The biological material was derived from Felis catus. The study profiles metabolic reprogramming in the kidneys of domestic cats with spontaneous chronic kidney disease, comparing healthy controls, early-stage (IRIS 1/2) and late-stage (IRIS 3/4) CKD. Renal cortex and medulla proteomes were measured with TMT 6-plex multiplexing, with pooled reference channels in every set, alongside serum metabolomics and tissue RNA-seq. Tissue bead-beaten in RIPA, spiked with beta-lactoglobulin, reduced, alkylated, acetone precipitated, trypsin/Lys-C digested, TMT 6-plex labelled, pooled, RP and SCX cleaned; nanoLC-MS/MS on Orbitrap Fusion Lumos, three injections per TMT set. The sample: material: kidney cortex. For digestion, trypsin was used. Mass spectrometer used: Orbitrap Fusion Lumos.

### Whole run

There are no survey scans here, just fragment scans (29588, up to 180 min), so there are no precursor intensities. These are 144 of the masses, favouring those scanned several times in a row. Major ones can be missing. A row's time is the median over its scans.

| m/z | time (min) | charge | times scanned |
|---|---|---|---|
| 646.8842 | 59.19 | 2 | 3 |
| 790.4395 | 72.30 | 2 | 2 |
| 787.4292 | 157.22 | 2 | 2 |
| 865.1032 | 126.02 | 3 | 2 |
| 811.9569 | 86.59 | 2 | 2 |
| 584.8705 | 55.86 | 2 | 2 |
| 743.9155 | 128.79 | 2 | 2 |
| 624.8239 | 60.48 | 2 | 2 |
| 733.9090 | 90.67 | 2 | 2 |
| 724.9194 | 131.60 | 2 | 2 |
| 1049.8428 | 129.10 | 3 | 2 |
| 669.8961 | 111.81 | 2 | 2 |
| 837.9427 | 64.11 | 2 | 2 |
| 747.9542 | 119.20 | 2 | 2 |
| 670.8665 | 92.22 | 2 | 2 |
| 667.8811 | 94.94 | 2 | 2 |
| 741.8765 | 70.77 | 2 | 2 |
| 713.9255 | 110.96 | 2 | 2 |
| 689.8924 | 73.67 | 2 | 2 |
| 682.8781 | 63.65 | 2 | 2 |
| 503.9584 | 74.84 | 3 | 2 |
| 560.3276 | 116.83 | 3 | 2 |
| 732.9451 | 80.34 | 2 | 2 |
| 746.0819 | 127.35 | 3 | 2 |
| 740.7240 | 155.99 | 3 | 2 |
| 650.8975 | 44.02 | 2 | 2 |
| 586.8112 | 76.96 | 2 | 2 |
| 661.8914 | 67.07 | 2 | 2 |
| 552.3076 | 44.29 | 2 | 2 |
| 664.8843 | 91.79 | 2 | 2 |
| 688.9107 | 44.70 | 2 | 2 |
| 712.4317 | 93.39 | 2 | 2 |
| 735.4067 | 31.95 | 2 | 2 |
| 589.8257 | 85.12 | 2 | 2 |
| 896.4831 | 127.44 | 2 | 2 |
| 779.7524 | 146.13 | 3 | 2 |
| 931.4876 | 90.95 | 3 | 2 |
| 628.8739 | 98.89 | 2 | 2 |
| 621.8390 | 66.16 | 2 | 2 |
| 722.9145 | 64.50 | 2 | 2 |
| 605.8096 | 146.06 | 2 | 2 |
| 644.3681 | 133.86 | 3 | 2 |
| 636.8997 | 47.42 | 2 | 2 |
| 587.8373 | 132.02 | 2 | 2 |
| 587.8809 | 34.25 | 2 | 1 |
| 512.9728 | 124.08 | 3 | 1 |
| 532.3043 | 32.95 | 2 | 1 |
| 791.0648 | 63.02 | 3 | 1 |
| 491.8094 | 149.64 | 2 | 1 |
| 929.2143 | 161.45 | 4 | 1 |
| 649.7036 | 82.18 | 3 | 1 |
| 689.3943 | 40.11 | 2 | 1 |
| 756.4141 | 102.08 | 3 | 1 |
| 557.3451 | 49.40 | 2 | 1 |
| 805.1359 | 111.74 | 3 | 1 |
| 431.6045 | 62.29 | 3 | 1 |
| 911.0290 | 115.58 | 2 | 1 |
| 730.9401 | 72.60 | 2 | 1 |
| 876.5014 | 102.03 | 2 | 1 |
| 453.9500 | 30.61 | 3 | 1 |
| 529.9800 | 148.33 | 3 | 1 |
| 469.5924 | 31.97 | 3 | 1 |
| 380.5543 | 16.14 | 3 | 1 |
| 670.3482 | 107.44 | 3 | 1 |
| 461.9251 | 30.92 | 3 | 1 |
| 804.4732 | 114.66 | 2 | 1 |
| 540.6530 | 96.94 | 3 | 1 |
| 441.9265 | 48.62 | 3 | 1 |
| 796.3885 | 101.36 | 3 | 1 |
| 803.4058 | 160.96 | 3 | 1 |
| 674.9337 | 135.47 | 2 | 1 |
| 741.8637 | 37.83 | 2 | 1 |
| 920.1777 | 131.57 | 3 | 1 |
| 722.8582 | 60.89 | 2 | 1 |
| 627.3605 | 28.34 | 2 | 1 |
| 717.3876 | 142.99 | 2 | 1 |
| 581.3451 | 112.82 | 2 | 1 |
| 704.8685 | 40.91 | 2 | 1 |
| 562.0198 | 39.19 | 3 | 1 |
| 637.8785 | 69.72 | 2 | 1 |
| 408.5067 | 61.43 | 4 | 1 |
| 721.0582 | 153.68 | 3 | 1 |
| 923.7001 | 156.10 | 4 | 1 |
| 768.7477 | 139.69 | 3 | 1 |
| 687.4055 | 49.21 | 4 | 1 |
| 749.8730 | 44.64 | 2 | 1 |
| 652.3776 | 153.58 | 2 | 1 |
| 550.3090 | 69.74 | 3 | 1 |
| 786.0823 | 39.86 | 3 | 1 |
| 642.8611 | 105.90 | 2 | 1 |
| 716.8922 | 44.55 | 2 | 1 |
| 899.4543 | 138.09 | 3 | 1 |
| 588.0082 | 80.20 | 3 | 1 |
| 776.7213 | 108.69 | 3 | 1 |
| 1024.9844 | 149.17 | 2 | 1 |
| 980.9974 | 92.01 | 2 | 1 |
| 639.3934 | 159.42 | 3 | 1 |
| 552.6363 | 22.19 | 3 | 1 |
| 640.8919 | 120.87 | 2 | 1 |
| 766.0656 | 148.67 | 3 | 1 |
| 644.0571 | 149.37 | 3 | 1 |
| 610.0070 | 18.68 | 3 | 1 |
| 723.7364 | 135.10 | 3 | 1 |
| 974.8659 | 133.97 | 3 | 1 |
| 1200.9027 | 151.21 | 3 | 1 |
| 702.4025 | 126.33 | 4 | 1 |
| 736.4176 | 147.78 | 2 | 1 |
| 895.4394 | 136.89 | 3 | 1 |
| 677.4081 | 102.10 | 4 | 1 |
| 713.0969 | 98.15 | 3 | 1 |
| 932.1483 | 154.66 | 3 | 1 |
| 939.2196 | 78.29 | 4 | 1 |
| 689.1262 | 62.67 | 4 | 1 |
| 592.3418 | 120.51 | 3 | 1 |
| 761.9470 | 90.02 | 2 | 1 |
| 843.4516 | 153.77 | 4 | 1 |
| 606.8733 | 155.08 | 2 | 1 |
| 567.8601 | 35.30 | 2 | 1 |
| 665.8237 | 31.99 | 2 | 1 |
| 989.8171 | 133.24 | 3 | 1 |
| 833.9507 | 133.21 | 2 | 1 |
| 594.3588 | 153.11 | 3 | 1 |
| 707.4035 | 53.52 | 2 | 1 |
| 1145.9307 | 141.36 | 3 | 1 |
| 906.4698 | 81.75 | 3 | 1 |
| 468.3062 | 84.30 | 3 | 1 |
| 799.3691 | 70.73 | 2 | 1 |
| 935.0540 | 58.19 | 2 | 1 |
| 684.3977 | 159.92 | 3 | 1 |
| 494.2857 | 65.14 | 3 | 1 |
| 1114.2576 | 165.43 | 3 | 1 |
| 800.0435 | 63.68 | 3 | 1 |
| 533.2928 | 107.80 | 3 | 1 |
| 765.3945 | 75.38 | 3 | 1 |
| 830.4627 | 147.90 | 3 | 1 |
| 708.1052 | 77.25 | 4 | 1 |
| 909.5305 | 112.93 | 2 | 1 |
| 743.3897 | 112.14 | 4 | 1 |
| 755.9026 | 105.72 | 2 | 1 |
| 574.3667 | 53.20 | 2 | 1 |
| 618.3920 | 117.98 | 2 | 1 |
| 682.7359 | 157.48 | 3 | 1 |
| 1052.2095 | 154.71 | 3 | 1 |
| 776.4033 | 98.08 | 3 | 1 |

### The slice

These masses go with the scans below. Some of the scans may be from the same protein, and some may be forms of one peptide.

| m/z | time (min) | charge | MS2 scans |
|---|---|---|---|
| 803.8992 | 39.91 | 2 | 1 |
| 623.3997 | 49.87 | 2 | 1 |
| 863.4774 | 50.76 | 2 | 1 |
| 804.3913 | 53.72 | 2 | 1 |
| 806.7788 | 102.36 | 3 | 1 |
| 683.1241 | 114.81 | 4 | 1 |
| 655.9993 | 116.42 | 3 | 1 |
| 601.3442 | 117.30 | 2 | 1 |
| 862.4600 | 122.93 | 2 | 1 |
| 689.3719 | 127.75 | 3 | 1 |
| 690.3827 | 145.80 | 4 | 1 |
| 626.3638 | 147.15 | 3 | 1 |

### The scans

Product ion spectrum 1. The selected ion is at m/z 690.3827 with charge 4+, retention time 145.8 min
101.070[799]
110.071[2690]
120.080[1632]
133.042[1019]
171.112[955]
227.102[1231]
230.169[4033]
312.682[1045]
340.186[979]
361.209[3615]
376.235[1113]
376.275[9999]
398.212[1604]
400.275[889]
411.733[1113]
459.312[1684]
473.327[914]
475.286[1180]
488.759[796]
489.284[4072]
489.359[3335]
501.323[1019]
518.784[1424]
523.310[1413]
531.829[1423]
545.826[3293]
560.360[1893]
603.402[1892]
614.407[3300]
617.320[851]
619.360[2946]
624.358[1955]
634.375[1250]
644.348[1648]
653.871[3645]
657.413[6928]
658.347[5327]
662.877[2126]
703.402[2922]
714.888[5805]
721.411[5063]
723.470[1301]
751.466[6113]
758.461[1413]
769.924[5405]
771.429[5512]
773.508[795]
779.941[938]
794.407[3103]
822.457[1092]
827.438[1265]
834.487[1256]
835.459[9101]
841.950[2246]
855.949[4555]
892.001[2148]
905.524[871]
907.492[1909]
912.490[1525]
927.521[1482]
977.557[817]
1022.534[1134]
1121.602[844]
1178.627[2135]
Potential peptides: {"(+229.16)-GITLHPELFSVDN(+0.98)GLLTPTM(+15.99)K(+229.16)": 0.98}
Matched peaks: {"immonium H": 110.071, "immonium F": 120.080, "GL internal": 171.112, "PE internal": 227.102, "intact tag": 230.169, "y3(2+)": 312.682, "PEL internal": 340.186, "y4(2+)": 361.209, "b5(2+)": 376.235, "y1": 376.275, "b2": 400.275, "y5(2+)": 411.733, "y2-CH4SO": 459.312, "a3": 473.327, "b7(2+)": 489.284, "b3": 501.323, "y2": 523.310, "b8(2+)": 545.826, "y3-CH4SO": 560.360, "b4": 614.407, "b9(2+)": 619.360, "y3": 624.358, "b10-H2O(2+)": 653.871, "y4-CH4SO": 657.413, "b10(2+)": 662.877, "y4-H2O": 703.402, "y4": 721.411, "a5": 723.470, "b5": 751.466, "y5-CH4SO": 758.461, "b12(2+)": 769.924, "y5": 822.457, "b13(2+)": 827.438, "b14(2+)": 855.949, "b15(2+)": 912.490, "b7": 977.557}

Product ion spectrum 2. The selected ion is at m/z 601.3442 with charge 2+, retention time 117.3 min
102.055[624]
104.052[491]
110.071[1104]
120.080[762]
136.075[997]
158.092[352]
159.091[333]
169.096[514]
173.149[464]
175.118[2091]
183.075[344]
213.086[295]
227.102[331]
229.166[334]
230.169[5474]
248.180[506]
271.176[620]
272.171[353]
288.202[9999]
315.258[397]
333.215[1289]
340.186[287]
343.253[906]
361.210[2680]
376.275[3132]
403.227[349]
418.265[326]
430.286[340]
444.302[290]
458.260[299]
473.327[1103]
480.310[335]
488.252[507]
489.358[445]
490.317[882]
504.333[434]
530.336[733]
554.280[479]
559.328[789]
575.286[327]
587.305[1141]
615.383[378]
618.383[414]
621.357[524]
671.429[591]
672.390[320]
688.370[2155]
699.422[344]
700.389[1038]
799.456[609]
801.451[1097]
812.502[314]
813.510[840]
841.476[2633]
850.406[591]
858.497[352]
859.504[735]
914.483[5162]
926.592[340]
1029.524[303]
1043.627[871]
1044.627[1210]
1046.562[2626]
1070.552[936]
Potential peptides: {"(+229.16)-MPELVDLR": 0.99}
Matched peaks: {"immonium E": 102.055, "immonium M": 104.052, "y1-NH3": 158.092, "y1": 175.118, "PE internal": 227.102, "intact tag": 230.169, "y2-NH3": 271.176, "y2": 288.202, "a1": 333.215, "PEL internal": 340.186, "b1": 361.210, "y3": 403.227, "b2": 458.260, "PELVD internal": 554.280, "b3": 587.305, "y5": 615.383, "a4": 672.390, "b4": 700.389, "b5": 799.456, "y7": 841.476, "b6": 914.483}

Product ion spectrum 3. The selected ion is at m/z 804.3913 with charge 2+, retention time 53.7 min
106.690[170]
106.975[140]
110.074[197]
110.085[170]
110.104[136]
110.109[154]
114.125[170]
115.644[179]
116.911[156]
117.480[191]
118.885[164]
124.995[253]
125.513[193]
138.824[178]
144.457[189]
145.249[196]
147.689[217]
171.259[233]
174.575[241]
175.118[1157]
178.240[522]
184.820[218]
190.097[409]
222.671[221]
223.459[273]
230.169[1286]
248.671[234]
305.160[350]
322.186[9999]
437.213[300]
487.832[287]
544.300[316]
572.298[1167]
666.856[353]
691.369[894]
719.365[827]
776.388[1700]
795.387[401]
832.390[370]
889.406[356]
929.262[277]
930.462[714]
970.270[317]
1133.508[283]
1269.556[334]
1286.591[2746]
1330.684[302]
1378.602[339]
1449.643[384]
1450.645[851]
Potential peptides: {"(+229.16)-GGGGNFGPGPGSN(+0.98)FR": 0.99}
Matched peaks: {"y1": 175.118, "intact tag": 230.169, "y2-NH3": 305.160, "y2": 322.186, "y3": 437.213, "a5": 544.300, "b5": 572.298, "a6": 691.369, "b6": 719.365, "b7": 776.388, "p-H2O(2+)": 795.387, "y8": 832.390, "y9": 889.406, "b9": 930.462, "y11-NH3": 1133.508, "b13-NH3": 1269.556, "b13": 1286.591}

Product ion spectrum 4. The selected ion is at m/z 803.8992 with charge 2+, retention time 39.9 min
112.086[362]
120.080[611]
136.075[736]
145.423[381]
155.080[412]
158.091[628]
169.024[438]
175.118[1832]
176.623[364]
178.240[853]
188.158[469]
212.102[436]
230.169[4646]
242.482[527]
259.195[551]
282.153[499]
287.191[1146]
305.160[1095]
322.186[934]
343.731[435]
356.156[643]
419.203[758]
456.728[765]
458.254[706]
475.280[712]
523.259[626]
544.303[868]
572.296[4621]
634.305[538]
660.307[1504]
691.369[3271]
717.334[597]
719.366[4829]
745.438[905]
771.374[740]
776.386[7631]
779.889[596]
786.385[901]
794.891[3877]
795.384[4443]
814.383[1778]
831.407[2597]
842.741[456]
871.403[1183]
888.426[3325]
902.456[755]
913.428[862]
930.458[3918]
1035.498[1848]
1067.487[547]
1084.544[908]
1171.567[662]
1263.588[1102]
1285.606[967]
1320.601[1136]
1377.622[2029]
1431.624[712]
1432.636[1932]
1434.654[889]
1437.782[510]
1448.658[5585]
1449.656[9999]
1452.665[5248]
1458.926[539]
Relative to scan 3, the neutral mass is about 0.98 Da lighter. Shared peaks include that scan's b5, b6, b7, b9, y1 and y2. Moved by the same mass: scan 3's b13 to 1285.606, y8 to 831.407, y9 to 888.426.
Potential peptides: {"(+229.16)-GGGGNFGPGPGSNFR": 0.99}
Matched peaks: {"immonium R-NH3": 112.086, "immonium F": 120.080, "GP internal": 155.080, "y1-NH3": 158.091, "y1": 175.118, "GPG internal": 212.102, "intact tag": 230.169, "a1": 259.195, "b1": 287.191, "y2-NH3": 305.160, "y2": 322.186, "PGSN internal": 356.156, "y3-NH3": 419.203, "b4": 458.254, "y4": 523.259, "a5": 544.303, "b5": 572.296, "y6-NH3": 660.307, "a6": 691.369, "y7-NH3": 717.334, "b6": 719.366, "b7": 776.386, "p-H2O(2+)": 794.891, "p-NH3(2+)": 795.384, "y8-NH3": 814.383, "y8": 831.407, "y9-NH3": 871.403, "y9": 888.426, "b9-NH3": 913.428, "b9": 930.458, "y10": 1035.498, "b12": 1171.567, "y13": 1263.588, "b13": 1285.606, "y14": 1320.601}

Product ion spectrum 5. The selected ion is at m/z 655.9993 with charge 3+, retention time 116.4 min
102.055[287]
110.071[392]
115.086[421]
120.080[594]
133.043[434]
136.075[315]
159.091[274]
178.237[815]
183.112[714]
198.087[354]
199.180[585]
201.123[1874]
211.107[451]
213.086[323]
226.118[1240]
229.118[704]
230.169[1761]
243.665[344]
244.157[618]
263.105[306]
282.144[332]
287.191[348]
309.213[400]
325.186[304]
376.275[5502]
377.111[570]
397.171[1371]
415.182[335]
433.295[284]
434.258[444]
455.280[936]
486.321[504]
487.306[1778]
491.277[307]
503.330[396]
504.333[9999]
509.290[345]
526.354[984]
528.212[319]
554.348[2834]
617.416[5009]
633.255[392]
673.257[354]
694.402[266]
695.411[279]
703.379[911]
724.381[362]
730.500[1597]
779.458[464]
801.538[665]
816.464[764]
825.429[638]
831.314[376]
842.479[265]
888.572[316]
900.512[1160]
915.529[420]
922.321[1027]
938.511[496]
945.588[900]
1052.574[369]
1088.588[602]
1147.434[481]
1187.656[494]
Potential peptides: {"EVADMSEC(+57.02)VGSALIQK(+229.16)": 0.99}
Matched peaks: {"a1": 102.055, "immonium C(cam)": 133.043, "a2": 201.123, "b2-H2O": 211.107, "b2": 229.118, "intact tag": 230.169, "y2-NH3(2+)": 244.157, "b3-H2O": 282.144, "y3(2+)": 309.213, "y1": 376.275, "SEC(+57.02) internal": 377.111, "b4-H2O": 397.171, "b4": 415.182, "y2-H2O": 486.321, "y2-NH3": 487.306, "y2": 504.333, "b5-H2O": 528.212, "y3": 617.416, "b6": 633.255, "y4": 730.500, "y5": 801.538, "y6": 888.572, "b8": 922.321, "y7": 945.588, "b11-H2O": 1147.434, "y9-NH3": 1187.656}

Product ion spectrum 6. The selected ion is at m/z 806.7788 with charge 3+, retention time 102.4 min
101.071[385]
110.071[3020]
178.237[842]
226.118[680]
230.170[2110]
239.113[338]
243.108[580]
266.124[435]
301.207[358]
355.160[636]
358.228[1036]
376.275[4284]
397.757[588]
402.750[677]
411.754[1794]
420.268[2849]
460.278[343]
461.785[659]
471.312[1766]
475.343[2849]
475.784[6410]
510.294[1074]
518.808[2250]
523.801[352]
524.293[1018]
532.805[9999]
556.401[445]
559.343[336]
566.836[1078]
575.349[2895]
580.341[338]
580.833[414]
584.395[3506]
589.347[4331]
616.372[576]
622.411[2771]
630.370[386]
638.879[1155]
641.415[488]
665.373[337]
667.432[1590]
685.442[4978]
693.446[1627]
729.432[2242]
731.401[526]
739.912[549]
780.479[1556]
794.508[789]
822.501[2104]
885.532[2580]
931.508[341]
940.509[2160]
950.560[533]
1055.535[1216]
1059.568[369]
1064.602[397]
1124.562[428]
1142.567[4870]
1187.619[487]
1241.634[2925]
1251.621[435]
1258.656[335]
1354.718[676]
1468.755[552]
Potential peptides: {"(+229.16)-GALITHQNIVSDC(+57.02)SAFVK(+229.16)": 0.99}
Matched peaks: {"immonium Q": 101.071, "immonium H": 110.071, "intact tag": 230.170, "TH internal": 239.113, "QN internal": 243.108, "HQ internal": 266.124, "b2": 358.228, "y1": 376.275, "b6-H2O(2+)": 402.750, "b6(2+)": 411.754, "b3": 471.312, "y2": 475.343, "b7(2+)": 475.784, "b8-H2O(2+)": 523.801, "b8-NH3(2+)": 524.293, "b8(2+)": 532.805, "a4": 556.401, "b9-H2O(2+)": 580.341, "b9-NH3(2+)": 580.833, "b4": 584.395, "b9(2+)": 589.347, "y3": 622.411, "b10-NH3(2+)": 630.370, "b10(2+)": 638.879, "b5-H2O": 667.432, "b5": 685.442, "y4": 693.446, "b12-NH3(2+)": 731.401, "b12(2+)": 739.912, "y5": 780.479, "a6": 794.508, "b6": 822.501, "y6": 940.509, "b7": 950.560, "y7": 1055.535, "b8": 1064.602, "y8-H2O": 1124.562, "y8": 1142.567, "y9": 1241.634, "y10": 1354.718, "y11": 1468.755}

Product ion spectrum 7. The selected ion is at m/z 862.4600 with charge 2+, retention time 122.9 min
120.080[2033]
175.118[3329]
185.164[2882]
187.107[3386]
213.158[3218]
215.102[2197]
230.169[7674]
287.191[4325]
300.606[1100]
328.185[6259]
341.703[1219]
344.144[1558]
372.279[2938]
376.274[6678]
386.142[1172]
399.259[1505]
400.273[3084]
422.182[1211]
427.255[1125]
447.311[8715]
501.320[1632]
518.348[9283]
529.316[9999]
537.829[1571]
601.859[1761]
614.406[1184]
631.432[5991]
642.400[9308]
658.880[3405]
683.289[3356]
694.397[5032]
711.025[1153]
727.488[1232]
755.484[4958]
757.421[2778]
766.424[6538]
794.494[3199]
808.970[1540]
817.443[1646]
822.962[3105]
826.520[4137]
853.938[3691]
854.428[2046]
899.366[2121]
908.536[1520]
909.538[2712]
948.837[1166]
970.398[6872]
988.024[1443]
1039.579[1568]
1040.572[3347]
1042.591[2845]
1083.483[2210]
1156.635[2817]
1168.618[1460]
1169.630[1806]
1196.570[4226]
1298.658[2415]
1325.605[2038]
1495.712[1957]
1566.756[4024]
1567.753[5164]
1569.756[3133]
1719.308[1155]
Potential peptides: {"LVDVEEMNYLAAK(+229.16)": 0.99}
Matched peaks: {"a2": 185.164, "b2": 213.158, "intact tag": 230.169, "b3": 328.185, "DVE internal": 344.144, "y1": 376.274, "a4": 399.259, "b4": 427.255, "y2": 447.311, "y3-NH3": 501.320, "y3": 518.348, "y4-NH3": 614.406, "y4": 631.432, "y5": 794.494, "p-NH3(2+)": 853.938, "y6": 908.536, "y7": 1039.579, "y8": 1168.618, "y8 M+1": 1169.630}

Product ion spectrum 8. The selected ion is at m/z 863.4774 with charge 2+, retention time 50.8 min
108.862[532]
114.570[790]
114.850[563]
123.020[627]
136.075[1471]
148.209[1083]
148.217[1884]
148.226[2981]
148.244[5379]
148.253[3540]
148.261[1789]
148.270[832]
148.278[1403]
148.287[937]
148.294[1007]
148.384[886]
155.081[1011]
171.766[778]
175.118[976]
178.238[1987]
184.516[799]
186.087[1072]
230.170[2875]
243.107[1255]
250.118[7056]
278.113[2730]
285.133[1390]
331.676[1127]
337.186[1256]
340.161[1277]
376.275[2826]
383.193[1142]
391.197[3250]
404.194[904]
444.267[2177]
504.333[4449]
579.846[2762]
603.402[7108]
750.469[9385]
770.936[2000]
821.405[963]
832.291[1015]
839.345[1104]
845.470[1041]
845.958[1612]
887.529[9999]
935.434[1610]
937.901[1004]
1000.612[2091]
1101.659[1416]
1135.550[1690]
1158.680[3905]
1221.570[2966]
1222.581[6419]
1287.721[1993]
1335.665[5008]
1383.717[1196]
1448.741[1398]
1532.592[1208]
Potential peptides: {"GQGPVEGTIHFVQK(+229.16)": 0.99}
Matched peaks: {"b2": 186.087, "intact tag": 230.170, "b3": 243.107, "b4": 340.161, "y1": 376.275, "GPVE internal": 383.193, "y2": 504.333, "y8(2+)": 579.846, "y3": 603.402, "y4": 750.469, "y12(2+)": 770.936, "y5": 887.529, "y6": 1000.612, "y7": 1101.659, "y8": 1158.680, "y9": 1287.721}

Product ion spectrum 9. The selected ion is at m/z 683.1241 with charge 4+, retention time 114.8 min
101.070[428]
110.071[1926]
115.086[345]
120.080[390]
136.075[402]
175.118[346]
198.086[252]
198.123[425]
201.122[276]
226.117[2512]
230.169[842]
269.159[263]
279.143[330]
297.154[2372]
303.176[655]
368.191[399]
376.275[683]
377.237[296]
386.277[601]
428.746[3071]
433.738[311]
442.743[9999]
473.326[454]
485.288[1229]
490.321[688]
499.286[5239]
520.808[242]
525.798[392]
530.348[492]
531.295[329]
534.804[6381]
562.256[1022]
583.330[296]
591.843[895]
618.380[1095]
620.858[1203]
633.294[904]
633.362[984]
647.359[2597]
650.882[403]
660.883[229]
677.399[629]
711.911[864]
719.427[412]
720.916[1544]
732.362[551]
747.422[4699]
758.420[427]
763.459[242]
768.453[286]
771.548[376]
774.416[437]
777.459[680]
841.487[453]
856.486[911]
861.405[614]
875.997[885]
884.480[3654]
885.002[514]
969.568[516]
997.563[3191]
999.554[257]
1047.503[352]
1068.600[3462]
Potential peptides: {"(+229.16)-ALK(+229.16)PPC(+57.02)DLSLQSVEVAGSDGAR at M+1": 0.99}
Matched peaks: {"immonium Q": 101.070, "y1": 175.118, "intact tag": 230.169, "y3": 303.176, "b3(2+)": 386.277, "y6": 562.256, "b7(2+)": 620.858, "y7": 633.294, "b8(2+)": 677.399, "b9-H2O(2+)": 711.911, "b9(2+)": 720.916, "y8": 732.362, "b10-H2O(2+)": 768.453, "b3": 771.548, "b10(2+)": 777.459, "b11(2+)": 841.487, "y9": 861.405, "b12-H2O(2+)": 875.997, "b12(2+)": 885.002, "y11": 1047.503}

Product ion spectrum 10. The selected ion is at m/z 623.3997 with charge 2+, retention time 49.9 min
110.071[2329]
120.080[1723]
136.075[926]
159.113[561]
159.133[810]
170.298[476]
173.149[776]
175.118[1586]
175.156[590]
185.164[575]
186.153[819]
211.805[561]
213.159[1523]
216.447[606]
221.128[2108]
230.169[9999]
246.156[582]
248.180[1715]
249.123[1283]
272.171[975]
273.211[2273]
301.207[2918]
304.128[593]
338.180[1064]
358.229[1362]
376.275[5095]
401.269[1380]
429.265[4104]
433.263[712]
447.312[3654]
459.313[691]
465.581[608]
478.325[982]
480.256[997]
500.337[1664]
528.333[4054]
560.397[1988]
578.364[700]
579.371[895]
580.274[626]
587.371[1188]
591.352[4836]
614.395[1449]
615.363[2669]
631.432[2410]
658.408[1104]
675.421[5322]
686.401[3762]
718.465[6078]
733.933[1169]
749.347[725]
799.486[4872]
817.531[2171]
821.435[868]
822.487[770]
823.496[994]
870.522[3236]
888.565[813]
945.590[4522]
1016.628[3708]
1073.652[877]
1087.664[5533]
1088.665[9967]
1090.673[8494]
Potential peptides: {"(+229.16)-AGAVSALAK(+229.16)": 0.99}
Matched peaks: {"intact tag": 230.169, "a1": 273.211, "b1": 301.207, "b2": 358.229, "y1": 376.275, "a3": 401.269, "b3": 429.265, "y2": 447.312, "a4": 500.337, "b4": 528.333, "y3": 560.397, "a5": 587.371, "p-H2O(2+)": 614.395, "b5": 615.363, "y4": 631.432, "a6": 658.408, "b6": 686.401, "y5": 718.465, "b7": 799.486, "y6": 817.531, "b8": 870.522, "y7": 888.565, "y8": 945.590}

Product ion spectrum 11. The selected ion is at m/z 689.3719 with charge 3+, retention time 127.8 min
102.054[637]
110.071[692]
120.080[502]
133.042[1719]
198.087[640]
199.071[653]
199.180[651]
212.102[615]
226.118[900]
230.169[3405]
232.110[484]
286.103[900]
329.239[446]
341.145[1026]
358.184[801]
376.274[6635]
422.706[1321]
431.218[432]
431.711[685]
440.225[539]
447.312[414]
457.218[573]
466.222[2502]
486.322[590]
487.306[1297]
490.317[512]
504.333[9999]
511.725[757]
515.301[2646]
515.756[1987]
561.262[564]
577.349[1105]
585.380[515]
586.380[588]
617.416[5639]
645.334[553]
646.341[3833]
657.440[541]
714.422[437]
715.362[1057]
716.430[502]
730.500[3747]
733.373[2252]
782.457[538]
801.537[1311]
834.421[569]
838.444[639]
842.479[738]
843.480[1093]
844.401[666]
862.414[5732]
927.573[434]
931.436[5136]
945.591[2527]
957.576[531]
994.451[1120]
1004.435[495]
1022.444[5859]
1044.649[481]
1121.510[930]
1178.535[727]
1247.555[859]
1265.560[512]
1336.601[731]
Relative to scan 5, this peptide measures about 100.12 Da heavier. Shared peaks include scan 5's y1, y2, y3, y4, y5 and y7. Shifted by that mass: that scan's b2 to 329.239 (b1 here), b4 to 515.301 (b3 here), b6 to 733.373 (b5 here), b8 to 1022.444 (b7 here).
Potential peptides: {"(+229.16)-VADMSEC(+57.02)VGSALIQK(+229.16)": 0.99}
Matched peaks: {"immonium E": 102.054, "immonium C(cam)": 133.042, "intact tag": 230.169, "b1": 329.239, "y1": 376.274, "y2-H2O": 486.322, "a3": 487.306, "y2": 504.333, "b3": 515.301, "y3": 617.416, "b4": 646.341, "b5-H2O": 715.362, "y4": 730.500, "b5": 733.373, "y5": 801.537, "a6": 834.421, "b6-H2O": 844.401, "b6": 862.414, "y7-H2O": 927.573, "y7": 945.591, "a7": 994.451, "b7-H2O": 1004.435, "b7": 1022.444, "y8": 1044.649, "b8": 1121.510, "b9": 1178.535, "b10-H2O": 1247.555, "b10": 1265.560, "b11": 1336.601}

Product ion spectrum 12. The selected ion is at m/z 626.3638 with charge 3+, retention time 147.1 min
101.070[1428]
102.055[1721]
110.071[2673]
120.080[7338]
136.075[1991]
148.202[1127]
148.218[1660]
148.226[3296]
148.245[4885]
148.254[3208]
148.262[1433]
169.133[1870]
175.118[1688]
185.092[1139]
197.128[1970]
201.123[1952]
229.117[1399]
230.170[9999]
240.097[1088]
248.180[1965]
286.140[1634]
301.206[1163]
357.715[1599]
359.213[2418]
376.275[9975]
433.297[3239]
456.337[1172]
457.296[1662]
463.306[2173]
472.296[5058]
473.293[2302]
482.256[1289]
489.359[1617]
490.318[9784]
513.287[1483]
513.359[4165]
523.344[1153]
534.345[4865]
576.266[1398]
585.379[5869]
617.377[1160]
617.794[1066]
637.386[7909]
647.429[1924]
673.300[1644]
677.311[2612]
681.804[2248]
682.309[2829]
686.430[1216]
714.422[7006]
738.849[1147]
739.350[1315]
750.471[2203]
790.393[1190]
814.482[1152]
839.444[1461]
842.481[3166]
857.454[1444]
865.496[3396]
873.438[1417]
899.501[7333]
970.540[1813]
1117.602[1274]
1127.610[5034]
Potential peptides: {"(+229.16)-EIIEQGIDLFNK(+229.16)": 0.99}
Matched peaks: {"immonium Q": 101.070, "immonium E": 102.055, "immonium F": 120.080, "ID-CO internal": 201.123, "ID internal": 229.117, "intact tag": 230.170, "GID internal": 286.140, "b1": 359.213, "y1": 376.275, "b2": 472.296, "y2-NH3": 473.293, "y2": 490.318, "b3": 585.379, "y3": 637.386, "a4": 686.430, "b4": 714.422, "y4": 750.471, "a5": 814.482, "b5": 842.481, "y5": 865.496, "b6": 899.501, "b8": 1127.610}

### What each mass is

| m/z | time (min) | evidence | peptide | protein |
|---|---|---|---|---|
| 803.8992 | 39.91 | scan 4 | (+229.16)-GGGGNFGPGPGSNFR | HNRNPA2B1 |
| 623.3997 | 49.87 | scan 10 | (+229.16)-AGAVSALAK(+229.16) | COPG1 |
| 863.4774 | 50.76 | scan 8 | GQGPVEGTIHFVQK(+229.16) | Superoxide dismutase [Cu-Zn] (A0ABI7XFM9) |
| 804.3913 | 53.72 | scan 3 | (+229.16)-GGGGNFGPGPGSN(+0.98)FR | HNRNPA2B1 |
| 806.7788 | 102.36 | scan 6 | (+229.16)-GALITHQNIVSDC(+57.02)SAFVK(+229.16) | ACSL1 |
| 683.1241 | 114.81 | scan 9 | (+229.16)-ALK(+229.16)PPC(+57.02)DLSLQSVEVAGSDGAR at M+1 | ACSL1 |
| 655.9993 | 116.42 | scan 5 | EVADMSEC(+57.02)VGSALIQK(+229.16) | ACSL1 |
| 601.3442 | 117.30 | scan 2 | (+229.16)-MPELVDLR | ACSL1 |
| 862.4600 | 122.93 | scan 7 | LVDVEEMNYLAAK(+229.16) | ACSL1 |
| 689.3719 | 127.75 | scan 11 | (+229.16)-VADMSEC(+57.02)VGSALIQK(+229.16) | ACSL1 |
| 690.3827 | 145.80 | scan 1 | (+229.16)-GITLHPELFSVDN(+0.98)GLLTPTM(+15.99)K(+229.16) | ACSL1 |
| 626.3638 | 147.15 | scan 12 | (+229.16)-EIIEQGIDLFNK(+229.16) | ARFGEF1 |

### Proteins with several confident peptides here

- Scans 1, 2, 5, 6, 7, 9 and 11: 7 peptides of Long-chain-fatty-acid--CoA ligase (ACSL1, A0ABI7X0L3). These scans cover residues 12-19, 50-71, 125-140, 285-302, 491-503 and 655-675 of its 698 residues.